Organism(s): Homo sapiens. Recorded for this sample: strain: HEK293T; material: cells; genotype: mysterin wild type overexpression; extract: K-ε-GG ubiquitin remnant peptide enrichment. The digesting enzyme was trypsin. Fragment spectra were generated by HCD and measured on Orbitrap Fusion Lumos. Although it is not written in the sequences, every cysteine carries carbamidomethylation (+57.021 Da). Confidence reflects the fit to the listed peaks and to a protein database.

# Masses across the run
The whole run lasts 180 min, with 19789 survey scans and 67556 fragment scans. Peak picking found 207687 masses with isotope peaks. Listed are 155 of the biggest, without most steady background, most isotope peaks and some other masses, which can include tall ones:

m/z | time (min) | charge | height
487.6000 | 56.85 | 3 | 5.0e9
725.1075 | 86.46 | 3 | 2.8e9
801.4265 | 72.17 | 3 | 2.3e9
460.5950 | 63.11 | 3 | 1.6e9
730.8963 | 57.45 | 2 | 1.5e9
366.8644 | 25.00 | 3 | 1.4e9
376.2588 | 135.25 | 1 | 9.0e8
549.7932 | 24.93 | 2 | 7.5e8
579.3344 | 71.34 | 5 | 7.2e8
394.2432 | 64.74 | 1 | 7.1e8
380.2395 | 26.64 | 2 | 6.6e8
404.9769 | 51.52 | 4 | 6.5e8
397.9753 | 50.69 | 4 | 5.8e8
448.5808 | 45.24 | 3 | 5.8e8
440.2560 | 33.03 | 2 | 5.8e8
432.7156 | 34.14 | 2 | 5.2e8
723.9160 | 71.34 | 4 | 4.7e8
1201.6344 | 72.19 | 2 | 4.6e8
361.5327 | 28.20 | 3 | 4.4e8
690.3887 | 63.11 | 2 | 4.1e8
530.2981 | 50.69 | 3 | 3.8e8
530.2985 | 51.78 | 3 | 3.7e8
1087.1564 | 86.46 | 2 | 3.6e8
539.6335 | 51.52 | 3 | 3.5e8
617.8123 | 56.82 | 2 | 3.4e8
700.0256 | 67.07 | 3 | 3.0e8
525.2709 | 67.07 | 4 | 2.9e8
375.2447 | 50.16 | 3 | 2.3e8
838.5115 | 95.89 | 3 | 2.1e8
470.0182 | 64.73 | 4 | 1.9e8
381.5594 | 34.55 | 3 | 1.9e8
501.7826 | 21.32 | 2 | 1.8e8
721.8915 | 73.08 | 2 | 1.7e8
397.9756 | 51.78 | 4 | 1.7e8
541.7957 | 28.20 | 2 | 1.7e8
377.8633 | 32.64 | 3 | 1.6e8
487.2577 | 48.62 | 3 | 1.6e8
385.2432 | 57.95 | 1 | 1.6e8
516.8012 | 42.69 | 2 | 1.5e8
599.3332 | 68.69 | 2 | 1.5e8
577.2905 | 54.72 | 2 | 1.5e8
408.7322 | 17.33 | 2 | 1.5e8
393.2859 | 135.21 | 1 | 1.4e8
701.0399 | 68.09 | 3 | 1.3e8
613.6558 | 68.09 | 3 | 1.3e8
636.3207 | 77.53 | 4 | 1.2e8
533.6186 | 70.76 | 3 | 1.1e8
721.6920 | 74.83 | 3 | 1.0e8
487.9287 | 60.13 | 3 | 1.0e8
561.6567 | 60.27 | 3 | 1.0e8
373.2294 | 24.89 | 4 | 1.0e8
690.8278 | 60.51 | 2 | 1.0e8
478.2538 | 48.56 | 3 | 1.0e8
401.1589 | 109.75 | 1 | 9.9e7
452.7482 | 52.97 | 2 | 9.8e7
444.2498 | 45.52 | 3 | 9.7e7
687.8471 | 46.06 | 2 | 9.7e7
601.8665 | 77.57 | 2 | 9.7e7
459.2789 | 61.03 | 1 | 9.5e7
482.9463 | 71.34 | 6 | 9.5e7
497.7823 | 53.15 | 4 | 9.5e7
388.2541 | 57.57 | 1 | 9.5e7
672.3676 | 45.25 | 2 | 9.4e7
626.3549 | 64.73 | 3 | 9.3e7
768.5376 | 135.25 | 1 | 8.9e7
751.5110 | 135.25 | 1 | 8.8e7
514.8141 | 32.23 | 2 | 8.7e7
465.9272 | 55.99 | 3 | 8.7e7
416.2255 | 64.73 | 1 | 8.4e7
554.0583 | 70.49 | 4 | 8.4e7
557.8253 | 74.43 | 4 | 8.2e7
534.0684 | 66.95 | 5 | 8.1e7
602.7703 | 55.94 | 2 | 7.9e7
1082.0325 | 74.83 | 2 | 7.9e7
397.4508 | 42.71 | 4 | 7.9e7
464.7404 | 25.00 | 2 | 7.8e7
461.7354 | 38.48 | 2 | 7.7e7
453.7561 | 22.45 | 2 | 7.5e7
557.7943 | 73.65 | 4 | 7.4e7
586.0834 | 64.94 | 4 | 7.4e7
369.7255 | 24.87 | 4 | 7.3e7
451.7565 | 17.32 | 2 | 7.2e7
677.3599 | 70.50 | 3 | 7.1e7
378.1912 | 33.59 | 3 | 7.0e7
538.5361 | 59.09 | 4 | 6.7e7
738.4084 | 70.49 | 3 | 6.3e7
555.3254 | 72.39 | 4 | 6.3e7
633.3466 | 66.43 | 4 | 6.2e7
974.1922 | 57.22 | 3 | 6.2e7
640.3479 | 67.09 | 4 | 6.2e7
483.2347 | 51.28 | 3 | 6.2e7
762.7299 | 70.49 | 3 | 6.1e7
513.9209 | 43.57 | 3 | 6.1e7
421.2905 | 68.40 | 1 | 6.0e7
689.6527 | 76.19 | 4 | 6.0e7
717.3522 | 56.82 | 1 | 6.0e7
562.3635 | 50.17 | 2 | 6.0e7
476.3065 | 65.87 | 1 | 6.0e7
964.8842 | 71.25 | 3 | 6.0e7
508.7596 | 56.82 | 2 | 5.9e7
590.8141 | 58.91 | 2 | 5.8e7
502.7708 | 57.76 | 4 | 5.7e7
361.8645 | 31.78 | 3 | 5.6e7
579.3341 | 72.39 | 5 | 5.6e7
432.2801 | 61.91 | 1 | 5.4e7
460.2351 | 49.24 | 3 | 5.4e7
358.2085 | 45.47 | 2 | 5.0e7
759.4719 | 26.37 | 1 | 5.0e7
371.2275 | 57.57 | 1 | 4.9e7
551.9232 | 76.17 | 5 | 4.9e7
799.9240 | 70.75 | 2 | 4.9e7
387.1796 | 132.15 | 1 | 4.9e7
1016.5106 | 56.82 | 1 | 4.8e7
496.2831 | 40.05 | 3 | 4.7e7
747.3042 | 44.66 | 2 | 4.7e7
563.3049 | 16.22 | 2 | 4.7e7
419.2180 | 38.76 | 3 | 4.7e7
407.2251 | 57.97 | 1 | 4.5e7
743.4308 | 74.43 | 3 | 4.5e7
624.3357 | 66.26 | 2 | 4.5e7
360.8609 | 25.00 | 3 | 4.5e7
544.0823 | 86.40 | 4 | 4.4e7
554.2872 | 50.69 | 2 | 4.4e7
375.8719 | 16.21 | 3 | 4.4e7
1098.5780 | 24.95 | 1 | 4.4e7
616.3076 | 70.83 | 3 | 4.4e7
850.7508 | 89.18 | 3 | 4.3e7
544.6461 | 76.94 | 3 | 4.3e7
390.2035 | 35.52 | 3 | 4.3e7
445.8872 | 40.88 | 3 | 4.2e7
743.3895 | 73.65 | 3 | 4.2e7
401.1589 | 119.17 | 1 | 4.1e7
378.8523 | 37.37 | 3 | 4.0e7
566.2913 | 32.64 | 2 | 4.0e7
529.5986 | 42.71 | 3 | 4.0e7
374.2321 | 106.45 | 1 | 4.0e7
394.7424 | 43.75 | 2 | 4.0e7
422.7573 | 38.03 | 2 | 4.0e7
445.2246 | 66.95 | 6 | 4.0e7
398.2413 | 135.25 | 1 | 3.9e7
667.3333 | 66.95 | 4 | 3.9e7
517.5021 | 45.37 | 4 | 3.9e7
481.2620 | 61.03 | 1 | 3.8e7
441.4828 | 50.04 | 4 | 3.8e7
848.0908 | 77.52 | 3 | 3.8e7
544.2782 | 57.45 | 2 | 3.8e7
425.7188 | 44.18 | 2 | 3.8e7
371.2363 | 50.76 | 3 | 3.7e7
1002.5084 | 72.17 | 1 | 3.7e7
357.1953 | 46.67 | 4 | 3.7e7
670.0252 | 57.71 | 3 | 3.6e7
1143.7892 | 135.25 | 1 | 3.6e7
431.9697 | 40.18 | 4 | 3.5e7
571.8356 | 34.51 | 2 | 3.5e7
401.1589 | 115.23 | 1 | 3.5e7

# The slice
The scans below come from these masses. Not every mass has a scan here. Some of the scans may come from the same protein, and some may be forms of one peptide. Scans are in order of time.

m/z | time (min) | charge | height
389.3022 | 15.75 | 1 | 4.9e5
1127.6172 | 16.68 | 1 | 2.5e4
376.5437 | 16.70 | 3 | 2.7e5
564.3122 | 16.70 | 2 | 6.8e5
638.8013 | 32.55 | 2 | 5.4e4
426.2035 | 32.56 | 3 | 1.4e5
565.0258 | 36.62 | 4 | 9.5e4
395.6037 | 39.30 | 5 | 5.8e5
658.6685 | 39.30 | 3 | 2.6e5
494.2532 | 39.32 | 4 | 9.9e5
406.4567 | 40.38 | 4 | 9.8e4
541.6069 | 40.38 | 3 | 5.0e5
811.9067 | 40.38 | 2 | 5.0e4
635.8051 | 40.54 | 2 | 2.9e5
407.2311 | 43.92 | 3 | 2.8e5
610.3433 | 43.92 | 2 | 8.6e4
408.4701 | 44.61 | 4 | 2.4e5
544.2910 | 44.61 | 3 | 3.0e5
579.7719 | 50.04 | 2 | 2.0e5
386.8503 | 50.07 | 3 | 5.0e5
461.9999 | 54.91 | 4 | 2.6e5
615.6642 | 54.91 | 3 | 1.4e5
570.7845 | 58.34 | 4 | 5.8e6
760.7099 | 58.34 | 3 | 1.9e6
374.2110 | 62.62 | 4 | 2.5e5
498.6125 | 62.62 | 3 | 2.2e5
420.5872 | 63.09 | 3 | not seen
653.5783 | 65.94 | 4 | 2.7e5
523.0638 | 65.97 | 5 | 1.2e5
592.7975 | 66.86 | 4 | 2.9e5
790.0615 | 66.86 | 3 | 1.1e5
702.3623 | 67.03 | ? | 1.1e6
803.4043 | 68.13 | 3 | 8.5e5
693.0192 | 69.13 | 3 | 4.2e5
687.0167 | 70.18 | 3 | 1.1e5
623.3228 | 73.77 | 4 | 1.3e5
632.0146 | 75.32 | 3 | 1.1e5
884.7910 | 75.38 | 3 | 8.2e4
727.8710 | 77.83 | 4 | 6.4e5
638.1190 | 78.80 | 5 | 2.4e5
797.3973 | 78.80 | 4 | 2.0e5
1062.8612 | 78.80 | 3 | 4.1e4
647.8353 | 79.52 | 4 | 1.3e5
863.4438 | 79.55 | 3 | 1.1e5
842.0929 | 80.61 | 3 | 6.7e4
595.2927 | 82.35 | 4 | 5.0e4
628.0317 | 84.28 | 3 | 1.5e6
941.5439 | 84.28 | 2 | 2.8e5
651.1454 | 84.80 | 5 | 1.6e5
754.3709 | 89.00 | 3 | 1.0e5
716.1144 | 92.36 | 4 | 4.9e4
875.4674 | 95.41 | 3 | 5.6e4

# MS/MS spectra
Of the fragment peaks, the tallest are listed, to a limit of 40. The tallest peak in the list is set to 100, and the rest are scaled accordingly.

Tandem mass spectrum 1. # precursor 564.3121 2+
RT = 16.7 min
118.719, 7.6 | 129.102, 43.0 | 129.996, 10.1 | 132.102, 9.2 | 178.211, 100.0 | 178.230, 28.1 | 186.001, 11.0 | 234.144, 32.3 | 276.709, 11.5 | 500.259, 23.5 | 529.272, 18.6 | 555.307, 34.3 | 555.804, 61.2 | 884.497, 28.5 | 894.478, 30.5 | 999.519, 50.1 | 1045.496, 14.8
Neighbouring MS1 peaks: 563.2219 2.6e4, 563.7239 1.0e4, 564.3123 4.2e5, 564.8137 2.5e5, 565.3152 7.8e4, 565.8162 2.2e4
Peak labels: y2 (234.144) | y5 (529.272) | y7 (884.497) | y8 (999.519) | y8^2 (500.259) | b7 (894.478) | y1-H2O (129.102) | precursor-H2O^2 (555.307)
Sequence: KDLK(gg)TGHSK, 0.99
From: TAR DNA-binding protein 43 (TARDBP, Q13148)

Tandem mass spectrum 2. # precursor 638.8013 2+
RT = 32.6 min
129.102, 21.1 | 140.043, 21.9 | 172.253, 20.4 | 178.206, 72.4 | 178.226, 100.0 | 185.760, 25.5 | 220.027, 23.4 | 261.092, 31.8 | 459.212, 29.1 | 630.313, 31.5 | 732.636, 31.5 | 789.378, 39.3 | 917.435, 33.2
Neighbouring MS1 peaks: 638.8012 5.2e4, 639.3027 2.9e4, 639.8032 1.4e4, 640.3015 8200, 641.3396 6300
Peak labels: y5 (789.378) | y6 (917.435) | b2 (261.092)
Sequence: EMVQEDQK(gg)R, 0.90
From: ADP-ribosylation factor-binding protein GGA1 (GGA1, Q9UJY5)

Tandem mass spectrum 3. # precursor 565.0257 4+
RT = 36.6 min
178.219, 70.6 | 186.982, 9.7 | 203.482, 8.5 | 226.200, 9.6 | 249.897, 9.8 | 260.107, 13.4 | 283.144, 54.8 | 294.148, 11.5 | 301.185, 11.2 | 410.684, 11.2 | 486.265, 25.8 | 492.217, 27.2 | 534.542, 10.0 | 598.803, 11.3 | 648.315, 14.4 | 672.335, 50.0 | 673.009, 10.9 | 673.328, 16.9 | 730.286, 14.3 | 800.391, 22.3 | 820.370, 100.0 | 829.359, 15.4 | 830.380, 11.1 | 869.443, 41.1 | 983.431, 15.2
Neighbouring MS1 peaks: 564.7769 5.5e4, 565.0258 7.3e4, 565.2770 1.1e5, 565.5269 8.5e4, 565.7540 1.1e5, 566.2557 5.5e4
Peak labels: y3 (301.185) | y5 (486.265) | y7 (672.335) | y9 (800.391) | y16^2 (673.328) | b11^2 (598.803)
Sequence: KDPSK(gg)NQGGGLSSSGAGEGQGPK, 0.45; K(gg)DPSKNQGGGLSSSGAGEGQGPK, 0.40
The fragments leave the site open.
From: Bifunctional glutamate/proline--tRNA ligase (EPRS1, P07814)

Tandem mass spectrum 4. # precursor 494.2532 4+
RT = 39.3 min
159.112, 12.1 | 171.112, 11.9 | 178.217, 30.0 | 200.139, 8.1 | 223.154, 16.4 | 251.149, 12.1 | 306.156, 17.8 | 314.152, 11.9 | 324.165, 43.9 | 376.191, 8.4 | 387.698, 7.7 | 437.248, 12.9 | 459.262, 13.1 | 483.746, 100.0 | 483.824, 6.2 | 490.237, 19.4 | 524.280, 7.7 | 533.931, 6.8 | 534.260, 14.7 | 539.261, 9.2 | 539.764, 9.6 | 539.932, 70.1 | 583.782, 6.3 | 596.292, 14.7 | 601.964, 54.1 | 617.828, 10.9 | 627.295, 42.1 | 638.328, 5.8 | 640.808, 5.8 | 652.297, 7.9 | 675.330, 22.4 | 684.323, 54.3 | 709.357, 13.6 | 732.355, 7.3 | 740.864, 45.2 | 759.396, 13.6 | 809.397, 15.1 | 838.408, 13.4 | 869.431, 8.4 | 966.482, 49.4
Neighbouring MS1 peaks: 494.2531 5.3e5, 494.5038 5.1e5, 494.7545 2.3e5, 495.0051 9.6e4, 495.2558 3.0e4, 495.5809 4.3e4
Peak labels: y3 (376.191) | y4 (490.237) | y5 (627.295) | y5^2 (314.152) | y6 (869.431) | y7 (966.482) | y7^2 (483.746) | y9^2 (583.782) | y10^2 (640.808) | y11^2 (684.323) | y12^2 (740.864) | y13^2 (809.397) | y13^3 (539.932) | y15^3 (601.964) | b2 (171.112) | y8-H2O^2 (539.261) | y12-NH3^2 (732.355) | internal-HI-CO (223.154) | internal-HI (251.149) | internal-SVH-H2O (306.156) | internal-SVH (324.165) | internal-ISVH (437.248) | y8-H2O^2 M+1 (539.764)
Sequence: GISVHISNAEPK(gg)HNSNR, 0.99
From: TAR DNA-binding protein 43 (TARDBP, Q13148)

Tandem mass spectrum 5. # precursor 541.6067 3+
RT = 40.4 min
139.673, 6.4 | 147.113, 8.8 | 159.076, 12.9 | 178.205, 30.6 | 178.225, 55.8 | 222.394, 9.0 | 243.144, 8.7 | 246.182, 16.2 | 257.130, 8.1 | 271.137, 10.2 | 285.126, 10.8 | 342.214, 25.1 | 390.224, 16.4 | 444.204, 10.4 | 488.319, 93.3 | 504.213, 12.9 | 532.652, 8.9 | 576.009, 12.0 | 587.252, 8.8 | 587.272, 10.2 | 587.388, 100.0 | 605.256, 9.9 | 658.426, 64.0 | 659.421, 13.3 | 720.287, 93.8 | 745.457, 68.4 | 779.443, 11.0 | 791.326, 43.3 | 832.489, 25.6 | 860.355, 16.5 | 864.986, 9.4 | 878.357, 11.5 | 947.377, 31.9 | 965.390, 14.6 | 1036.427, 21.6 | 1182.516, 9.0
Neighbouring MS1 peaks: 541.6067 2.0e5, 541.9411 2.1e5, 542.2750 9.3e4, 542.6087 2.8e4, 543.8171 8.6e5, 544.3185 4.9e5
Peak labels: y1 (147.113) | y2 (246.182) | y3 (488.319) | y4 (587.388) | y5 (658.426) | y6 (745.457) | y7 (832.489) | b4 (504.213) | b5 (605.256) | b6 (720.287) | b7 (791.326) | b8 (878.357) | b9 (965.390) | b10 (1036.427) | b5-H2O (587.252) | b8-H2O (860.355) | b9-H2O (947.377) | internal-AS (159.076) | internal-VK(gg) (342.214)
Sequence: KMDETDASSAVK(gg)VK, 0.99
From: TAR DNA-binding protein 43 (TARDBP, Q13148)

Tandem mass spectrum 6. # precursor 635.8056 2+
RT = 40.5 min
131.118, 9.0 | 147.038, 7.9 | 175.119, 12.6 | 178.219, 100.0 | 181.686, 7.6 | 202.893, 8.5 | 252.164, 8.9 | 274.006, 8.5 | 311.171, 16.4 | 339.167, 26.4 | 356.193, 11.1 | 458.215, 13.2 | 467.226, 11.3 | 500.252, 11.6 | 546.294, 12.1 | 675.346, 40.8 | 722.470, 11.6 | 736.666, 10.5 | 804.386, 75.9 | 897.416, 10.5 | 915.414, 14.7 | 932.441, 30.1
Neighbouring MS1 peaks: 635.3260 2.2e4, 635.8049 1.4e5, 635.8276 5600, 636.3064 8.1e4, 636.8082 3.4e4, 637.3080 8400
Peak labels: y1 (175.119) | y3 (546.294) | y4 (675.346) | y5 (804.386) | y6 (932.441) | b3 (339.167) | b4 (467.226) | y6-NH3 (915.414) | y6-NH3^2 (458.215) | a3 (311.171) | internal-NLQ (356.193)
Sequence: (pyro)-QNLQEEK(gg)ER, 0.99
From: FAS-associated factor 2 (FAF2, Q96CS3)

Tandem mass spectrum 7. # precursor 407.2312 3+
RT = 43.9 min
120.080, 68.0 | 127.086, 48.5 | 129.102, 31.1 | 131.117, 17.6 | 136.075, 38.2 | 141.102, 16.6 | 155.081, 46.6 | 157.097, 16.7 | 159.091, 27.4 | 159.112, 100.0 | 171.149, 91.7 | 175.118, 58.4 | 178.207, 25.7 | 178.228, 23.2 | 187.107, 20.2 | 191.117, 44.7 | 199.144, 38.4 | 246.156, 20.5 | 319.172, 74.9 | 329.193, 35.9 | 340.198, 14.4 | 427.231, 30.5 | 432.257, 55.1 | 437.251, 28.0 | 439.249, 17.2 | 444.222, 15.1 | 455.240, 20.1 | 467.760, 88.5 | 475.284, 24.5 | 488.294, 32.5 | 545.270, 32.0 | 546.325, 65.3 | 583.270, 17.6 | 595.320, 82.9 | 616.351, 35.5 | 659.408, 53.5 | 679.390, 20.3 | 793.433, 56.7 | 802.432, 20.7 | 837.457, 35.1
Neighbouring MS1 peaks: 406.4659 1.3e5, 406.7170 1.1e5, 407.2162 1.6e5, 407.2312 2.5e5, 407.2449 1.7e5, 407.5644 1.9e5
Peak labels: y1 (175.118) | y3 (319.172) | y4 (432.257) | y5 (595.320) | y6 (837.457) | y7^2 (467.760) | b2 (199.144) | a2 (171.149) | internal-SPK(gg) (427.231) | Imm-Y (136.075)
Sequence: VVSPK(gg)YLGSR, 0.99
From: ADP-ribosylation factor-binding protein GGA1 (GGA1, Q9UJY5)

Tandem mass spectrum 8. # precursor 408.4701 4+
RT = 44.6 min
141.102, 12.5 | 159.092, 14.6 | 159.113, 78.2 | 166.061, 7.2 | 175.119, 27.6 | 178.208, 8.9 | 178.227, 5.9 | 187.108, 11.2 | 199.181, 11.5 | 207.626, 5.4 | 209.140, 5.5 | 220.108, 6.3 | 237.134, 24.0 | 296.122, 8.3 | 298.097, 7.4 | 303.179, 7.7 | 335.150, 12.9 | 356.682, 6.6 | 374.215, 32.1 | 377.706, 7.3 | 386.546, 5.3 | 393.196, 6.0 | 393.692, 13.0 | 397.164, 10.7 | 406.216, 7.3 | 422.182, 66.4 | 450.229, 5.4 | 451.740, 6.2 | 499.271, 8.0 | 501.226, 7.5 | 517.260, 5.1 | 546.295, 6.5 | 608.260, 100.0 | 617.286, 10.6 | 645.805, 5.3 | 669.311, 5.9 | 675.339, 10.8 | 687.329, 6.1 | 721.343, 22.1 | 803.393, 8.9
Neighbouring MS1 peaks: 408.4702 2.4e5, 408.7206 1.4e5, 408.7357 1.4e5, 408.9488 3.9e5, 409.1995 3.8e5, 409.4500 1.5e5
Peak labels: y1 (175.119) | y4 (546.295) | y5 (675.339) | y6 (803.393) | y7^2 (451.740) | y8^2 (517.260) | y3-NH3^2 (207.626) | y6-H2O^2 (393.196) | y6-NH3^2 (393.692) | b5-NH3^2 (356.682) | b6-NH3^2 (406.216) | a2 (199.181)
Sequence: LIK(gg)EMVQEDQKR, 0.99
From: ADP-ribosylation factor-binding protein GGA1 (GGA1, Q9UJY5)

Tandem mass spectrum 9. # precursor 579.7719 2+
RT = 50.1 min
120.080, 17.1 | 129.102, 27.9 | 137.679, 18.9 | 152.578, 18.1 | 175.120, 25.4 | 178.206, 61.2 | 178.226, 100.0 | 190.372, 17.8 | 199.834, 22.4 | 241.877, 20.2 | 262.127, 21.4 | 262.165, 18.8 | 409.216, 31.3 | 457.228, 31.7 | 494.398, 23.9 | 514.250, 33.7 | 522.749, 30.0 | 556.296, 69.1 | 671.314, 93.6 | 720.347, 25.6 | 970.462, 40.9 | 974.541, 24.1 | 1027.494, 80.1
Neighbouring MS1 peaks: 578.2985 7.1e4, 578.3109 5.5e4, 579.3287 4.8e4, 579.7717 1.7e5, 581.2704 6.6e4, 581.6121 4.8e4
Peak labels: y1 (175.120) | y3 (409.216) | y4 (556.296) | y5 (671.314) | y6^2 (457.228) | y7 (970.462) | y8 (1027.494) | y8^2 (514.250) | Imm-F (120.080)
Sequence: MGGK(gg)DFSFR, 0.99
From: Atlastin-3 (ATL3, Q6DD88)

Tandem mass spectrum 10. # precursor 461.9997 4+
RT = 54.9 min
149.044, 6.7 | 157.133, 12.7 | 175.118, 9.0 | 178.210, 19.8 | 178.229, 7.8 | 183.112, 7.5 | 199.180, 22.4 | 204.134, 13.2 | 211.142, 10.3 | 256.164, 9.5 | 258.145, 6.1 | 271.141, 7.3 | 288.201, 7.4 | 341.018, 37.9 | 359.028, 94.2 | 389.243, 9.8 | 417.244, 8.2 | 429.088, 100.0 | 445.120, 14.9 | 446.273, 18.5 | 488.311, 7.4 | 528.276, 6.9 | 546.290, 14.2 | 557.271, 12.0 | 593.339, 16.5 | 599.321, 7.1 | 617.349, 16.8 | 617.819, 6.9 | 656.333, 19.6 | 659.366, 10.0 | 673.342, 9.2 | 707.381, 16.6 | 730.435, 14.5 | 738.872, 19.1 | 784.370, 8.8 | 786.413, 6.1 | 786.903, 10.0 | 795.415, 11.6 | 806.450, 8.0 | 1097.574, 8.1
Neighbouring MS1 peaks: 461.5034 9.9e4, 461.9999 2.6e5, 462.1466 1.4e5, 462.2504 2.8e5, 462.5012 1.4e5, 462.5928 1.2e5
Peak labels: y2 (204.134) | y3 (446.273) | y4 (593.339) | y5 (707.381) | y6 (806.450) | y8 (1097.574) | y9^2 (617.819) | y11^2 (738.872) | y12^2 (795.415) | b3 (256.164) | y10-NH3^2 (673.342) | y12-NH3^2 (786.903)
Sequence: AALLNQHYQVNFK(gg)GK, 0.99
From: Bifunctional glutamate/proline--tRNA ligase (EPRS1, P07814)

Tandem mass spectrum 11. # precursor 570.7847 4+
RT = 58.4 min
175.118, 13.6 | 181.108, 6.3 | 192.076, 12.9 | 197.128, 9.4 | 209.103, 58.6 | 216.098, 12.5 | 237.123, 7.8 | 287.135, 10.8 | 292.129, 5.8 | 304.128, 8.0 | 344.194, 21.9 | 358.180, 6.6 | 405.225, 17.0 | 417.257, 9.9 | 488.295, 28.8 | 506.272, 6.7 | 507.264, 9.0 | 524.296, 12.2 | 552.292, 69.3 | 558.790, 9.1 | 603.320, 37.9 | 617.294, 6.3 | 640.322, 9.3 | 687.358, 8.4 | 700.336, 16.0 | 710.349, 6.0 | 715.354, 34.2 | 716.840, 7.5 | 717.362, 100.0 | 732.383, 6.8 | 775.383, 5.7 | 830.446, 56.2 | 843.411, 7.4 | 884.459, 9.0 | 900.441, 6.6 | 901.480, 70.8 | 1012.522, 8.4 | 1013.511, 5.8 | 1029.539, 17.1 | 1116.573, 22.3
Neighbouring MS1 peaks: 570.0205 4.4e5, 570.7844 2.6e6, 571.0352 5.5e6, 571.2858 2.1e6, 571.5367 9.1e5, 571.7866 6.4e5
Peak labels: y1 (175.118) | y2 (417.257) | y3 (488.295) | y4 (603.320) | y5 (717.362) | y6 (830.446) | y7 (901.480) | y8 (1029.539) | y9 (1116.573) | y9^2 (558.790) | y10^2 (640.322) | b2 (209.103) | b4 (405.225) | b5 (552.292) | b6 (715.354) | b6^2 (358.180) | b7 (843.411) | b8 (900.441) | y5-NH3 (700.336) | y7-NH3 (884.459) | y8-NH3 (1012.522) | y8-H2O^2 (506.272) | y12-H2O^2 (710.349) | b13-H2O^2 (716.840) | a2 (181.108) | a5 (524.296) | a6 (687.358) | internal-PV (197.128) | internal-SQ (216.098) | internal-QGT (287.135) | internal-YQ (292.129) | internal-PVF (344.194)
Sequence: AHPVFYQGTYSQALNDAK(gg)R, 0.99
From: FAS-associated factor 2 (FAF2, Q96CS3)

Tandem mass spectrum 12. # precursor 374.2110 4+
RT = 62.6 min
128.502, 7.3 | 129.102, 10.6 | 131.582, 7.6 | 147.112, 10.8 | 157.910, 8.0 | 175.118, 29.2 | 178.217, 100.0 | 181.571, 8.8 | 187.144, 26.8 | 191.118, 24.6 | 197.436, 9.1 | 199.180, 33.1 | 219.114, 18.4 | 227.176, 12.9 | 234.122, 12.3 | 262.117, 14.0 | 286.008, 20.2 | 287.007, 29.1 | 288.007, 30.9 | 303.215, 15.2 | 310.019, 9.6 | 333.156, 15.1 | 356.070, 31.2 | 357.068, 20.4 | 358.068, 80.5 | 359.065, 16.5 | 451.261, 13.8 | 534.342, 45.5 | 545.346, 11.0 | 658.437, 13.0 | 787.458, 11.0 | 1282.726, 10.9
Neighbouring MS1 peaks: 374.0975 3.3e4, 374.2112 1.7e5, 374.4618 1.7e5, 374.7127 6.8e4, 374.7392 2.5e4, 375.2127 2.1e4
Peak labels: y1 (175.118) | y2 (303.215) | y3 (545.346) | y4 (658.437) | y6^2 (451.261) | b2 (219.114) | b3 (333.156) | a2 (191.118)
Sequence: AFNFLNEIK(gg)KR, 0.98
From: Vesicle-associated membrane protein 7 (VAMP7, P51809)

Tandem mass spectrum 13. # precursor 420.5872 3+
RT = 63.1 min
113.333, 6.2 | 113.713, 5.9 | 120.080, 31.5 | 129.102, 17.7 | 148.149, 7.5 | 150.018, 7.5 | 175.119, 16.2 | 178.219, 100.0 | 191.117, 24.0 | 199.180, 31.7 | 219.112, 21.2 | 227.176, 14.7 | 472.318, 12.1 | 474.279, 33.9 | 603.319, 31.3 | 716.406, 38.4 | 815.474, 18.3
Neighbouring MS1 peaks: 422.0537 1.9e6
Peak labels: y1 (175.119) | y3 (474.279) | y4 (603.319) | y5 (716.406) | y6 (815.474) | b2 (227.176) | a2 (199.180) | internal-AF-CO (191.117) | internal-AF (219.112) | Imm-F (120.080)
Sequence: IIAFVLEGK(gg)R, 0.99
From: Trans-Golgi network integral membrane protein 2 (TGOLN2, O43493)

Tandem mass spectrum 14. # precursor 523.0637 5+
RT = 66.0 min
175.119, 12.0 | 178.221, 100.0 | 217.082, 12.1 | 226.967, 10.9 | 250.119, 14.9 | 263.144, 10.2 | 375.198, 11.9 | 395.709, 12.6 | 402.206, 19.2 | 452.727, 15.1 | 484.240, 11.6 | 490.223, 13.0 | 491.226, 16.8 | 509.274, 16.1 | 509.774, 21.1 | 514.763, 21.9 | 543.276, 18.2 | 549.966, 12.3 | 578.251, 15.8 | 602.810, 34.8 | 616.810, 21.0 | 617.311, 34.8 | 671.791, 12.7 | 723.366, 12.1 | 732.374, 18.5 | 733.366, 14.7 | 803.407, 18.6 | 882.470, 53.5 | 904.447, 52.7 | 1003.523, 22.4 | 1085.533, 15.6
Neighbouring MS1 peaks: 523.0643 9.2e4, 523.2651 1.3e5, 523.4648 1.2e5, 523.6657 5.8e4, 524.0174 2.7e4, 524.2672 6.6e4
Peak labels: y1 (175.119) | y3 (375.198) | y4 (490.223) | y5 (732.374) | y6 (803.407) | y6^2 (402.206) | y7 (904.447) | y7^2 (452.727) | y8 (1003.523) | y19^3 (733.366) | b10^2 (514.763) | b11 (1085.533) | b11^2 (543.276) | b12^2 (616.810) | b14^2 (723.366) | b8-H2O^2 (395.709)
Sequence: DKVAGHSLGYGFVNYVTAK(gg)DAER, 0.99
From: ELAV-like protein 1 (ELAVL1, Q15717)

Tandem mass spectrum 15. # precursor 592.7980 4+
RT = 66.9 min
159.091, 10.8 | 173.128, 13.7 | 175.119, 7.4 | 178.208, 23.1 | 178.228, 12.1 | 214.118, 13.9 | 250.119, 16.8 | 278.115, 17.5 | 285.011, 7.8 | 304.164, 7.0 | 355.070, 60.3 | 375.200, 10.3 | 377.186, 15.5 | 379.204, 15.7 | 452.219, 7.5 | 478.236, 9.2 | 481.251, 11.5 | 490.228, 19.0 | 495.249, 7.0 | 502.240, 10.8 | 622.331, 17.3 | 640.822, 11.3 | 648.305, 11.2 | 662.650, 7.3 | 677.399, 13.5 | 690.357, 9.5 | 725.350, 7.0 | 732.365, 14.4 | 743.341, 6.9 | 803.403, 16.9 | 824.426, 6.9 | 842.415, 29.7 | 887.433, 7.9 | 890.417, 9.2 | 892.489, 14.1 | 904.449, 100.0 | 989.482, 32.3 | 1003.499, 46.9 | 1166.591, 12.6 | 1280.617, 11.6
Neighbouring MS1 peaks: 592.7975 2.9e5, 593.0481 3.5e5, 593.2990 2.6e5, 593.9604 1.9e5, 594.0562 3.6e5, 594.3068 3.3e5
Against scan 14, this peptide measures about 243.12 Da lighter. Recurring here: that scan's y1, y3, y4, y5, y6 and y7. Shifted by that mass, divided by the ion's charge: scan 14's b11 to 842.415 (b9 here), b12^2 to 495.249 (b10^2 here).
Peak labels: y1 (175.119) | y2 (304.164) | y3 (375.200) | y4 (490.228) | y5 (732.365) | y6 (803.403) | y7 (904.449) | y8 (1003.499) | y9 (1166.591) | y10 (1280.617) | y10^2 (640.822) | y11^2 (690.357) | b5 (452.219) | b7 (622.331) | b9 (842.415) | b10 (989.482) | b10^2 (495.249) | y7-NH3 (887.433) | internal-VN (214.118) | internal-NY-CO (250.119) | internal-NY (278.115) | internal-VNY (377.186)
Sequence: VAGHSLGYGFVNYVTAK(gg)DAER, 0.99
From: ELAV-like protein 1 (ELAVL1, Q15717)

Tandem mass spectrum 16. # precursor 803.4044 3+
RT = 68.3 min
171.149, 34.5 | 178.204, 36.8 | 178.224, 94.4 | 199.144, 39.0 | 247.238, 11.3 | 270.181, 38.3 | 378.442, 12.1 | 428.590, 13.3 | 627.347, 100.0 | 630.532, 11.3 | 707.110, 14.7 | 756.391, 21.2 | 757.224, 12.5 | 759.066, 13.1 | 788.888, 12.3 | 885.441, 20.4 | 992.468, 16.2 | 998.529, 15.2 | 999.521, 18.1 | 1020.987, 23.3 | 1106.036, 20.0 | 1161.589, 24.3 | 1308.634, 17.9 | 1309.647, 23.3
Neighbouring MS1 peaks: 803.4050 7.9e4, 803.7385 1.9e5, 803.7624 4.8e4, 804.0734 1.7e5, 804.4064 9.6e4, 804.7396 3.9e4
Peak labels: y6 (627.347) | y7 (756.391) | y8 (885.441) | y9 (998.529) | y10 (1161.589) | y11 (1308.634) | b2 (199.144) | b3 (270.181) | a2 (171.149) | y11 M+1 (1309.647)
Sequence: VVAVSDGETK(gg)FYLEEPPGTQK, 0.90
From: 5'-3' exoribonuclease 1 (XRN1, Q8IZH2)

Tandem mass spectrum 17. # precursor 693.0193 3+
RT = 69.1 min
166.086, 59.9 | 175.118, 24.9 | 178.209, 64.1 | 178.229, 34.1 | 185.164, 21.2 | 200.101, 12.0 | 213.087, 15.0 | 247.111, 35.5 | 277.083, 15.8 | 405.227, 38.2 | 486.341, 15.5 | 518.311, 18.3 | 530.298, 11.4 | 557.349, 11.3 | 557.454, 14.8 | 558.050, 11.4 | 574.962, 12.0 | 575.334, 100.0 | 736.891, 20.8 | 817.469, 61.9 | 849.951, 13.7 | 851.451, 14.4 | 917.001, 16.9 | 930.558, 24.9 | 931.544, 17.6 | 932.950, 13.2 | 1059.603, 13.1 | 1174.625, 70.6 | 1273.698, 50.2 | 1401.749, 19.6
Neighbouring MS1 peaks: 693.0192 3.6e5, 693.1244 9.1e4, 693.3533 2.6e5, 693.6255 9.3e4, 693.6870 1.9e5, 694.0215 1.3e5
Peak labels: y1 (175.118) | y3 (405.227) | y4 (518.311) | y5 (575.334) | y6 (817.469) | y7 (930.558) | y8 (1059.603) | y8^2 (530.298) | y9 (1174.625) | y10 (1273.698) | y11 (1401.749) | y12^2 (736.891) | y14^2 (851.451) | b2 (247.111) | internal-QA (200.101) | internal-M(ox)E (277.083)
Sequence: VM(ox)ETQAQVDELK(gg)GIMVR, 0.99
From: Vesicle-associated membrane protein 7 (VAMP7, P51809)

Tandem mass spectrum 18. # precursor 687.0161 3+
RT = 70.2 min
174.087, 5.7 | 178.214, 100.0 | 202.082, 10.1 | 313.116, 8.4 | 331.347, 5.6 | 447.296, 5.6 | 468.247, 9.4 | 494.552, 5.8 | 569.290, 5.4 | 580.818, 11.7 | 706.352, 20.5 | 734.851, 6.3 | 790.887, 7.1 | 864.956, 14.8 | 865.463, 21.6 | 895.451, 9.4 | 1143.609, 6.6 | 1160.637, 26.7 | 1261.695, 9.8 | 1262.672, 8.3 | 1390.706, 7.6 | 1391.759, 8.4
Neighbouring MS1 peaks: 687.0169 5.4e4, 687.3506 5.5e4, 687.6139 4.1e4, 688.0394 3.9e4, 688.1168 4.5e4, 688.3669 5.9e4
Peak labels: y9 (1160.637) | y9^2 (580.818) | y10 (1261.695) | y11 (1390.706) | y15^2 (864.956) | b2 (202.082) | y9-NH3 (1143.609) | b3-H2O (313.116) | a2 (174.087) | internal-PAGLE (468.247) | internal-PAGLET (569.290) | y15^2 M+1 (865.463)
Sequence: NSEPAGLETPEAK(gg)VLFDK, 0.85; NSEPAGLETPEAKVLFDK(gg), 0.05
The fragments leave the site open.
From: Bifunctional glutamate/proline--tRNA ligase (EPRS1, P07814)

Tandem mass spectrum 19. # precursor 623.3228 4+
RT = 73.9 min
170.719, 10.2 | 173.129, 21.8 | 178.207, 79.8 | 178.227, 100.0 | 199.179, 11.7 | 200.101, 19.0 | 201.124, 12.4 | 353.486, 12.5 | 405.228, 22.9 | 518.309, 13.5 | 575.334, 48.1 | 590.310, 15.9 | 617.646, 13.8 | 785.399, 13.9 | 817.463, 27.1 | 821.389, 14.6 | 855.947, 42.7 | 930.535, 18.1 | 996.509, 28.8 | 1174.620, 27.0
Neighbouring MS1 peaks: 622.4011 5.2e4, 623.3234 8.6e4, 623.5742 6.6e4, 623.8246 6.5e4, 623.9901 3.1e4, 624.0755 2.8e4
Compared with scan 17, the neutral mass is about 413.23 Da heavier. Shared peaks include scan 17's y3, y4, y5, y6 and y9.
Peak labels: y3 (405.228) | y4 (518.309) | y5 (575.334) | y6 (817.463) | y9 (1174.620)
Sequence: GLDKVM(ox)ETQAQVDELK(gg)GIMVR, 0.90
From: Vesicle-associated membrane protein 7 (VAMP7, P51809)

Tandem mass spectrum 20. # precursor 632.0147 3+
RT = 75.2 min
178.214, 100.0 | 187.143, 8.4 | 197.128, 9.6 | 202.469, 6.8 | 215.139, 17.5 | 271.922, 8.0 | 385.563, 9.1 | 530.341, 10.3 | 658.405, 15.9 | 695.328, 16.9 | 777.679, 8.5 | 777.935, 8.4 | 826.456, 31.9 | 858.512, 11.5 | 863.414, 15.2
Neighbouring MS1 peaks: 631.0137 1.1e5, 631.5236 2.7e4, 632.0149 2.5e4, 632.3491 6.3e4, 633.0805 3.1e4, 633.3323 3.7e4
Peak labels: y3 (530.341) | y4 (658.405) | y6 (858.512) | y12^2 (777.935) | y13^2 (826.456) | b6 (695.328) | a2 (215.139)
Sequence: ELPPEEELVSLQLK(gg)R, 0.90
From: Neuroligin-2 (NLGN2, Q8NFZ4)

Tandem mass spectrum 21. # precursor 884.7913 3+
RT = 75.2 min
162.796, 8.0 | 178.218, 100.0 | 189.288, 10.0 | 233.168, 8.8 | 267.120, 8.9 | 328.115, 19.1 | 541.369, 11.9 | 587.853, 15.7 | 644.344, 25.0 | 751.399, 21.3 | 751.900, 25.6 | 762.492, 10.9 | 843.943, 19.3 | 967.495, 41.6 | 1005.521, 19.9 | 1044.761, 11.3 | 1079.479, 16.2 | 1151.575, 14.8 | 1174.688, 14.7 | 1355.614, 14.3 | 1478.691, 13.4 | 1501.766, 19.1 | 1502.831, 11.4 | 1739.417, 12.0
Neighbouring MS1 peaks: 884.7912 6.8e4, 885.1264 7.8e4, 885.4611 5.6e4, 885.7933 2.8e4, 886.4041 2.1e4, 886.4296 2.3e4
Peak labels: y5 (762.492) | y9 (1174.688) | y9^2 (587.853) | y12^2 (751.399) | b5 (644.344) | b8 (967.495) | b10 (1151.575) | b13 (1478.691) | internal-PDD (328.115) | y12^2 M+1 (751.900)
Sequence: KLECLPPEPSPDDPESVK(gg)IIFK, 0.55; KLECLPPEPSPDDPESVKIIFK(gg), 0.05; something else, 0.40
The fragments leave the site open.
From: FAS-associated factor 2 (FAF2, Q96CS3), if the peptide is right

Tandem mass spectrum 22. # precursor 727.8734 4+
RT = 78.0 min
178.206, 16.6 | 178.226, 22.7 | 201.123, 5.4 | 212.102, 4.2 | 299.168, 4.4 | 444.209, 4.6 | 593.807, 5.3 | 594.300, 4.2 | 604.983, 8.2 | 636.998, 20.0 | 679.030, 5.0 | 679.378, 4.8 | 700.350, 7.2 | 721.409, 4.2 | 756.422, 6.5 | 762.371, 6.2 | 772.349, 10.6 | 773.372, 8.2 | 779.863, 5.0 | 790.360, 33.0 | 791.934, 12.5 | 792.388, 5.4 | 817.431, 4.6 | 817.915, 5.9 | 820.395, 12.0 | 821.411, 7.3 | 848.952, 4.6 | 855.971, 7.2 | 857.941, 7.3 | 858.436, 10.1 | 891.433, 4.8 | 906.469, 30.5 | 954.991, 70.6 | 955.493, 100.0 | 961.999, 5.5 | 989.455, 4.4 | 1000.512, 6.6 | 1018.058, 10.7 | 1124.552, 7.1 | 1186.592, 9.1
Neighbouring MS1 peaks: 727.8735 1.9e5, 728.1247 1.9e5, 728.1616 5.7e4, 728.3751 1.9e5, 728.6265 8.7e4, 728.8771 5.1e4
Peak labels: y13^2 (857.941) | y14^2 (906.469) | y15^2 (954.991) | y15^3 (636.998) | b7 (790.360) | b7-H2O (772.349) | a7 (762.371) | y13^2 M+1 (858.436) | y15^2 M+1 (955.493)
Sequence: LPDDTTFPLPPPRPKNVIFEDEEK(gg), 0.50; LPDDTTFPLPPPRPK(gg)NVIFEDEEK, 0.10; something else, 0.40
The fragments leave the site open.
From: ADP-ribosylation factor-binding protein GGA1 (GGA1, Q9UJY5), if the peptide is right

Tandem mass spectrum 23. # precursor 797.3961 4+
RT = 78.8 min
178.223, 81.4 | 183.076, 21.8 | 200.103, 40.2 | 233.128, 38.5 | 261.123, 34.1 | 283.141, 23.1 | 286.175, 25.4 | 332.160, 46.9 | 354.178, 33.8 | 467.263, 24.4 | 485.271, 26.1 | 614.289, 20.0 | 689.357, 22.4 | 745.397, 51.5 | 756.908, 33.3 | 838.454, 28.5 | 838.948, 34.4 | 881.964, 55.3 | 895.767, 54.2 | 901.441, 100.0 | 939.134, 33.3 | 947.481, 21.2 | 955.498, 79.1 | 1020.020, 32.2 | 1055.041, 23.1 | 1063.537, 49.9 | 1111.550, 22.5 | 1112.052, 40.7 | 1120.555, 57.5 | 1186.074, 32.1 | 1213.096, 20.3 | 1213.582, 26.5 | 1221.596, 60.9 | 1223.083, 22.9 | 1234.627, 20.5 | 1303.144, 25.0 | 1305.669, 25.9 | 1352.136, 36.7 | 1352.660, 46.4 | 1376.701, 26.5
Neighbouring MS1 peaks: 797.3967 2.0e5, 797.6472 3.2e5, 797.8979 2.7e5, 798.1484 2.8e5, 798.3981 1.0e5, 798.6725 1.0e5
Peak labels: y5 (614.289) | y9 (1234.627) | y10 (1305.669) | y11 (1376.701) | y14^2 (838.454) | y15^2 (881.964) | y16^2 (955.498) | y17^2 (1020.020) | y18^2 (1063.537) | y19^2 (1120.555) | y20^2 (1186.074) | y21^2 (1221.596) | y23^3 (901.441) | y24^3 (939.134) | b2 (200.103) | b5 (485.271) | b7 (745.397) | y19-H2O^2 (1111.550) | y19-NH3^2 (1112.052) | y21-NH3^2 (1213.096) | b2-NH3 (183.076) | b3-H2O (283.141) | b4-H2O (354.178) | b5-H2O (467.263) | internal-PY-CO (233.128) | internal-PY (261.123) | internal-TAL (286.175) | internal-PYA (332.160) | y14^2 M+1 (838.948)
Sequence: AQTALPYAMNSEFSSVLAAQLK(gg)HHSENK, 0.99
From: Vesicle-associated membrane protein 7 (VAMP7, P51809)

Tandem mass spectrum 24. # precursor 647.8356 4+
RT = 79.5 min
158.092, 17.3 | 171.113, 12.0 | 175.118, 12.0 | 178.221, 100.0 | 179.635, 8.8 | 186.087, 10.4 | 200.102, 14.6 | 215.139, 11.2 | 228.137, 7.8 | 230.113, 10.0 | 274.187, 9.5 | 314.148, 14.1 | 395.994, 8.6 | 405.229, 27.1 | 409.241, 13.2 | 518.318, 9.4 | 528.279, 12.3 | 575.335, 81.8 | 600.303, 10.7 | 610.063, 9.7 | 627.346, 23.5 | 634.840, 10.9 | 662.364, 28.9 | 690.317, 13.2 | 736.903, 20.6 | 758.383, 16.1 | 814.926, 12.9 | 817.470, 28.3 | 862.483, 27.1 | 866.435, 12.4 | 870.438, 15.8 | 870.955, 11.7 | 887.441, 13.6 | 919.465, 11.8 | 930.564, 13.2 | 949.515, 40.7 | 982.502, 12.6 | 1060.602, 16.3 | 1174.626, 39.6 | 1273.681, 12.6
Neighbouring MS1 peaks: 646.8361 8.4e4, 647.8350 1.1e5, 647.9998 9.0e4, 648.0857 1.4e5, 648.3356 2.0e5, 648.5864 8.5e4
Compared with scan 19, the neutral mass is about 98.05 Da heavier. Recurring here: scan 19's y3, y4, y5, y6 and y9.
Peak labels: y1 (175.118) | y2 (274.187) | y3 (405.229) | y4 (518.318) | y5 (575.335) | y6 (817.470) | y6^2 (409.241) | y7 (930.564) | y9 (1174.626) | y10 (1273.681) | y12^2 (736.903) | b2 (171.113) | b4 (528.279) | b5 (627.346) | b6 (758.383) | b7 (887.441) | y1-NH3 (158.092) | internal-QA (200.102) | internal-QV (228.137) | internal-TQ (230.113) | internal-DELK(gg) (600.303)
Sequence: GLDK(gg)VMETQAQVDELK(gg)GIMVR, 0.90
From: Vesicle-associated membrane protein 7 (VAMP7, P51809)

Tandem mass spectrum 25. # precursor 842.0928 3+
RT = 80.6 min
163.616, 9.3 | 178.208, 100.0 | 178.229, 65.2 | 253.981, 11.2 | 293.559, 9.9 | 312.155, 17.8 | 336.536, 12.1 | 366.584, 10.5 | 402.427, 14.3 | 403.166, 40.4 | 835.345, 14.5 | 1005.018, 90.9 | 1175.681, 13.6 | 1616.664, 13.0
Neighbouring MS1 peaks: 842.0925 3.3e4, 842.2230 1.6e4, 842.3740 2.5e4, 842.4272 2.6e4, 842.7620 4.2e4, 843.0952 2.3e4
Peak labels: y17^2 (1005.018) | b3 (403.166)
Sequence: LECLPPEPSPDDPESVK(gg)IIFK, 0.35; LECLPPEPSPDDPESVKIIFK(gg), 0.20; something else, 0.45
The fragments leave the site open.
From: FAS-associated factor 2 (FAF2, Q96CS3), if the peptide is right

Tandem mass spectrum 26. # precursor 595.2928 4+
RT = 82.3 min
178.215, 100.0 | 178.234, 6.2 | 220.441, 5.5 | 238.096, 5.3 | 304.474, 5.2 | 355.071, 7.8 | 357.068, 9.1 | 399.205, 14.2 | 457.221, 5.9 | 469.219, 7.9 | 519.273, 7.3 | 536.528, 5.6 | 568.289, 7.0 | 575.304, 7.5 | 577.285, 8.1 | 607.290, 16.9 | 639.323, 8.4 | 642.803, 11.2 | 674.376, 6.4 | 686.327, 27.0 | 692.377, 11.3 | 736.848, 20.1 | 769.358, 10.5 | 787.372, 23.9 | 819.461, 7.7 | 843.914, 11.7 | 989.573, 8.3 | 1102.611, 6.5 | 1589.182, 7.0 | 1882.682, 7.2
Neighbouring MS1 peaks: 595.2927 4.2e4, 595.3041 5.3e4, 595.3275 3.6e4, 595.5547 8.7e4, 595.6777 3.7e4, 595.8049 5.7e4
Peak labels: y5 (519.273) | b4 (469.219) | b5 (568.289) | b6 (639.323)
Sequence: THMVVANTMEDFQK(gg)ILDSGK, 0.55; something else, 0.45
From: Bifunctional glutamate/proline--tRNA ligase (EPRS1, P07814), if the peptide is right

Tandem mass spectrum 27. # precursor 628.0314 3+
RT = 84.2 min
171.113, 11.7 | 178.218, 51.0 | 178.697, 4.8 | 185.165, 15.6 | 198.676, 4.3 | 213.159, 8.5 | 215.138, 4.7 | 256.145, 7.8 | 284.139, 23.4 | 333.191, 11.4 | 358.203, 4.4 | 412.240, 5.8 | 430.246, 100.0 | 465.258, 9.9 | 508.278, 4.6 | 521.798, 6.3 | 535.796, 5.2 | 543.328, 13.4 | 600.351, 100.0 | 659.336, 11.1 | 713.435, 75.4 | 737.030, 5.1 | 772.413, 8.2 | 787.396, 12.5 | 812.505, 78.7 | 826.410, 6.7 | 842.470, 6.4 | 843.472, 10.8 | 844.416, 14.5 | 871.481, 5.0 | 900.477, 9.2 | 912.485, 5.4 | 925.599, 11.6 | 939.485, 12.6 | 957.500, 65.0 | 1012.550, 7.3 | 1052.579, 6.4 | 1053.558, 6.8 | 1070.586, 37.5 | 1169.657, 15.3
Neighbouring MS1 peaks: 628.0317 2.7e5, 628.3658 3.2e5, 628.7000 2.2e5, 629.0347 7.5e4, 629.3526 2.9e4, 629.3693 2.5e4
Peak labels: y2 (333.191) | y3 (430.246) | y4 (543.328) | y5 (600.351) | y6 (713.435) | y7 (812.505) | b2 (171.113) | b7 (844.416) | b8 (957.500) | b9 (1070.586) | b9^2 (535.796) | b10 (1169.657) | b7-H2O (826.410) | b8-H2O (939.485) | b9-H2O (1052.579) | b9-NH3 (1053.558) | internal-IV-CO (185.165) | internal-IV (213.159) | internal-PW-CO (256.145) | internal-PW (284.139)
Sequence: AVQK(gg)TSDLIVLGLPWK, 0.99
From: TAR DNA-binding protein 43 (TARDBP, Q13148)

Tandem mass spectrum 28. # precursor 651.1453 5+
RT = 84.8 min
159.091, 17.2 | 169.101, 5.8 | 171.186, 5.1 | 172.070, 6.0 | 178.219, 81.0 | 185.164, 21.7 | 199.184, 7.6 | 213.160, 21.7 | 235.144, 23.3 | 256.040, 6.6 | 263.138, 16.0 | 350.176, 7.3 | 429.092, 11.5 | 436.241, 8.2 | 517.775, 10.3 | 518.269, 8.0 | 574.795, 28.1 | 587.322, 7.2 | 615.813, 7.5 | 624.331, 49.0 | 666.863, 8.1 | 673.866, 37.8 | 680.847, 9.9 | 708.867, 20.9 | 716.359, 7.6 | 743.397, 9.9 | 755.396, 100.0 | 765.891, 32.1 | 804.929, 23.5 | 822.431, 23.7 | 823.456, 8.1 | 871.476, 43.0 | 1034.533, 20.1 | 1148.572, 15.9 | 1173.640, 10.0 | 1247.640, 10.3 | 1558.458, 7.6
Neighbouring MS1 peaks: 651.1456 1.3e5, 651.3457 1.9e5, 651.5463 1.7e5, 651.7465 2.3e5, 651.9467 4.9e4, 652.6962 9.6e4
Peak labels: y6 (871.476) | y6^2 (436.241) | y7 (1034.533) | y7^2 (517.775) | y8 (1148.572) | y8^2 (574.795) | y9 (1247.640) | y9^2 (624.331) | y10^2 (673.866) | y11^2 (755.396) | y12^2 (804.929) | b2 (213.160) | b12 (1173.640) | b12^2 (587.322) | b14^2 (708.867) | b15^2 (765.891) | b16^2 (822.431) | y9-NH3^2 (615.813) | a2 (185.164) | internal-GN (172.070) | internal-VY-CO (235.144) | internal-VY (263.138) | Imm-W (159.091)
Sequence: LVEGILHAPDAGWGNLVYVVNYPK(gg)DNKR, 0.45; LVEGILHAPDAGWGNLVYVVNYPKDNK(gg)R, 0.40
The fragments leave the site open.
From: TAR DNA-binding protein 43 (TARDBP, Q13148)

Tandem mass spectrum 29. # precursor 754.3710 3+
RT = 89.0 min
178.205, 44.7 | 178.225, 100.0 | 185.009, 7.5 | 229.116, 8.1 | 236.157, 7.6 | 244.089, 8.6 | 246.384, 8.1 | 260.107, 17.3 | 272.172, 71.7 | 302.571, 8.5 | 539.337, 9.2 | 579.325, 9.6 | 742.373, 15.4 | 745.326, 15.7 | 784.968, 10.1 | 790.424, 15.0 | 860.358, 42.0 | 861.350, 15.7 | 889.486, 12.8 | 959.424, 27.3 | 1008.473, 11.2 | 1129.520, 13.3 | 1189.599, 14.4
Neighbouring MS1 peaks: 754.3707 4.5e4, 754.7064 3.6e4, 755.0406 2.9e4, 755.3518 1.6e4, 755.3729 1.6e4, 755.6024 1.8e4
Peak labels: y2 (272.172) | y6 (745.326) | y7 (860.358) | y8 (959.424) | y10 (1129.520) | b5 (790.424) | b6 (889.486) | b9 (1189.599)
Sequence: K(gg)LTWFVNEGLVDGWDDPR, 0.90
From: Bifunctional glutamate/proline--tRNA ligase (EPRS1, P07814)

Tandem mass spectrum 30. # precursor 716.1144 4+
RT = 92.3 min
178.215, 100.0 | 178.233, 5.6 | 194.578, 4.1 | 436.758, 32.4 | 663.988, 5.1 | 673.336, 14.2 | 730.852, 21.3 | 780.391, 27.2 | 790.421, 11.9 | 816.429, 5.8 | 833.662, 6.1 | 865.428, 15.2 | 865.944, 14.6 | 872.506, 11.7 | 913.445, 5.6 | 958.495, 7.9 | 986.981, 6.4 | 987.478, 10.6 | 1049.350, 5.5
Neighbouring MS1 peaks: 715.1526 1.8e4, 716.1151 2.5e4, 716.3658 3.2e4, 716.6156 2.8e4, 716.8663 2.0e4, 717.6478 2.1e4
Peak labels: y7 (872.506) | y7^2 (436.758) | y11^2 (673.336) | y12^2 (730.852) | y13^2 (780.391) | y15^2 (865.428) | y17^2 (986.981) | b5 (790.421) | y17^2 M+1 (987.478)
Sequence: K(gg)LTWFVNEGLVDGWDDPRFPTVR, 0.90
From: Bifunctional glutamate/proline--tRNA ligase (EPRS1, P07814)

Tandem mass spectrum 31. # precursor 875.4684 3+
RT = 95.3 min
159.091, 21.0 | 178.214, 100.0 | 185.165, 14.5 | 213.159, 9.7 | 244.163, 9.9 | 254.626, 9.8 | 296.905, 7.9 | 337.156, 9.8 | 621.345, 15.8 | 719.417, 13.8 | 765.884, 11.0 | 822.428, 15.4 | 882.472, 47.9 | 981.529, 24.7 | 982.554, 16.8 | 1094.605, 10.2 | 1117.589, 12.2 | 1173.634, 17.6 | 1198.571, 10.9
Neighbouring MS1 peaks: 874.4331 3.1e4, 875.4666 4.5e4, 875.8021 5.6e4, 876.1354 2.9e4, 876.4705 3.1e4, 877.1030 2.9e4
Peak labels: y2 (244.163) | y6 (719.417) | y7 (882.472) | y8 (981.529) | y9 (1094.605) | b2 (213.159) | b12 (1173.634) | b15^2 (765.884) | b16^2 (822.428) | a2 (185.165) | Imm-W (159.091)
Sequence: LVEGILHAPDAGWGNLVYVVNYPK, 0.90
From: TAR DNA-binding protein 43 (TARDBP, Q13148)

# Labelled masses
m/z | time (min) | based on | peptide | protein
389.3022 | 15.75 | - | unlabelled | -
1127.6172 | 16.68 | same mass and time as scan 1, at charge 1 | KDLK(gg)TGHSK | TARDBP
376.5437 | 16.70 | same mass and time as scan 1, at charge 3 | KDLK(gg)TGHSK | TARDBP
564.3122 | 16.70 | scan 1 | KDLK(gg)TGHSK | TARDBP
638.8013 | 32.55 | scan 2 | EMVQEDQK(gg)R | GGA1
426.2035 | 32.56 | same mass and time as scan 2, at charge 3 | EMVQEDQK(gg)R | GGA1
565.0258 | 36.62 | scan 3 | KDPSK(gg)NQGGGLSSSGAGEGQGPK (site uncertain) | EPRS1
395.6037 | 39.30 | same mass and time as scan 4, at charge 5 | GISVHISNAEPK(gg)HNSNR | TARDBP
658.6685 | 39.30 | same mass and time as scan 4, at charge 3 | GISVHISNAEPK(gg)HNSNR | TARDBP
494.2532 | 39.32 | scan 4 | GISVHISNAEPK(gg)HNSNR | TARDBP
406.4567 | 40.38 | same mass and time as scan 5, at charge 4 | KMDETDASSAVK(gg)VK | TARDBP
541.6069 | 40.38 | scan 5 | KMDETDASSAVK(gg)VK | TARDBP
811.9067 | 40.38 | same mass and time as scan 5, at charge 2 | KMDETDASSAVK(gg)VK | TARDBP
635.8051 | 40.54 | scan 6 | (pyro)-QNLQEEK(gg)ER | FAF2
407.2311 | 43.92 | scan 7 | VVSPK(gg)YLGSR | GGA1
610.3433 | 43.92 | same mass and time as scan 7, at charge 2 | VVSPK(gg)YLGSR | GGA1
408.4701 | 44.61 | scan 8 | LIK(gg)EMVQEDQKR | GGA1
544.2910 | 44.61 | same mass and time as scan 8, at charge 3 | LIK(gg)EMVQEDQKR | GGA1
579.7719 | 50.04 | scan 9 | MGGK(gg)DFSFR | ATL3
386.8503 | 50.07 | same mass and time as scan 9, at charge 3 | MGGK(gg)DFSFR | ATL3
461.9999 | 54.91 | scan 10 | AALLNQHYQVNFK(gg)GK | EPRS1
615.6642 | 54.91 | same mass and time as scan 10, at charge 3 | AALLNQHYQVNFK(gg)GK | EPRS1
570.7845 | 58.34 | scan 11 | AHPVFYQGTYSQALNDAK(gg)R | FAF2
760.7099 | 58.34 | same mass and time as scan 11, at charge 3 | AHPVFYQGTYSQALNDAK(gg)R | FAF2
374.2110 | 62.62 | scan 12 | AFNFLNEIK(gg)KR | VAMP7
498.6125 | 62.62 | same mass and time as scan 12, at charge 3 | AFNFLNEIK(gg)KR | VAMP7
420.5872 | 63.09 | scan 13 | IIAFVLEGK(gg)R | TGOLN2
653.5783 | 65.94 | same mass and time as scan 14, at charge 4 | DKVAGHSLGYGFVNYVTAK(gg)DAER | ELAVL1
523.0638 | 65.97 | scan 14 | DKVAGHSLGYGFVNYVTAK(gg)DAER | ELAVL1
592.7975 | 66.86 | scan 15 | VAGHSLGYGFVNYVTAK(gg)DAER | ELAVL1
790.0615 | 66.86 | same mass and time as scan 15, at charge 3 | VAGHSLGYGFVNYVTAK(gg)DAER | ELAVL1
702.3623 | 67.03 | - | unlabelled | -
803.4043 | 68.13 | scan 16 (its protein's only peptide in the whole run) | VVAVSDGETK(gg)FYLEEPPGTQK | XRN1 (rests on one peptide)
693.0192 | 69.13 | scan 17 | VM(ox)ETQAQVDELK(gg)GIMVR | VAMP7
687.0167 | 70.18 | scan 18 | NSEPAGLETPEAK(gg)VLFDK (site uncertain) | EPRS1
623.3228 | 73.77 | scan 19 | GLDKVM(ox)ETQAQVDELK(gg)GIMVR | VAMP7
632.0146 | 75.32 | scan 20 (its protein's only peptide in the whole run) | ELPPEEELVSLQLK(gg)R | NLGN2 (rests on one peptide)
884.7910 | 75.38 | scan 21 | KLECLPPEPSPDDPESVK(gg)IIFK (uncertain) | FAF2, if the peptide is right
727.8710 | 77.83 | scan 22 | LPDDTTFPLPPPRPKNVIFEDEEK(gg) (uncertain) | GGA1, if the peptide is right
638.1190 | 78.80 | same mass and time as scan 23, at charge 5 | AQTALPYAMNSEFSSVLAAQLK(gg)HHSENK | VAMP7
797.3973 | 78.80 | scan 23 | AQTALPYAMNSEFSSVLAAQLK(gg)HHSENK | VAMP7
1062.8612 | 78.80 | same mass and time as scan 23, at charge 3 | AQTALPYAMNSEFSSVLAAQLK(gg)HHSENK | VAMP7
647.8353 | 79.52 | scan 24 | GLDK(gg)VMETQAQVDELK(gg)GIMVR | VAMP7
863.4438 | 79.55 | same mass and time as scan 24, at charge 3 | GLDK(gg)VMETQAQVDELK(gg)GIMVR | VAMP7
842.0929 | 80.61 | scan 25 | LECLPPEPSPDDPESVK(gg)IIFK (only a guess) | FAF2, if the peptide is right
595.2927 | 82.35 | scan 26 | THMVVANTMEDFQK(gg)ILDSGK (uncertain) | EPRS1, if the peptide is right
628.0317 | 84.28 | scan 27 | AVQK(gg)TSDLIVLGLPWK | TARDBP
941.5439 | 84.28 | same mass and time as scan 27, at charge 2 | AVQK(gg)TSDLIVLGLPWK | TARDBP
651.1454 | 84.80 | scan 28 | LVEGILHAPDAGWGNLVYVVNYPK(gg)DNKR (site uncertain) | TARDBP
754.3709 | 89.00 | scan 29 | K(gg)LTWFVNEGLVDGWDDPR | EPRS1
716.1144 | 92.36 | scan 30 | K(gg)LTWFVNEGLVDGWDDPRFPTVR | EPRS1
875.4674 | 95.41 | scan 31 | LVEGILHAPDAGWGNLVYVVNYPK | TARDBP

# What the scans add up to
- Scans 1, 4, 5, 27, 28 and 31: 6 peptides of TAR DNA-binding protein 43 (TARDBP, Q13148). These scans cover residues 56-97, 99-114, 137-145 and 252-268 of its 414 residues.
- Scans 2, 7 and 8: 3 peptides of ADP-ribosylation factor-binding protein GGA1 (GGA1, Q9UJY5). These scans cover residues 97-106 and 196-207 of its 639 residues. Scan 22 may belong here too.
- Scans 3, 10, 18, 29 and 30: 5 peptides of Bifunctional glutamate/proline--tRNA ligase (EPRS1, P07814). These scans cover residues 217-231, 437-459, 890-907 and 987-1009 of its 1512 residues. Scan 26 may belong here too.
- Scans 6 and 11: 2 peptides of FAS-associated factor 2 (FAF2, Q96CS3). These scans cover residues 150-168 and 337-345 of its 445 residues. Scans 21 and 25 may belong here too.
- Scans 12, 17, 19, 23 and 24: 4 peptides of Vesicle-associated membrane protein 7 (VAMP7, P51809). These scans cover residues 75-85 and 94-142 of its 220 residues.
- Scans 14 and 15: 2 peptides of ELAV-like protein 1 (ELAVL1, Q15717). These scans cover residues 54-76 of its 326 residues.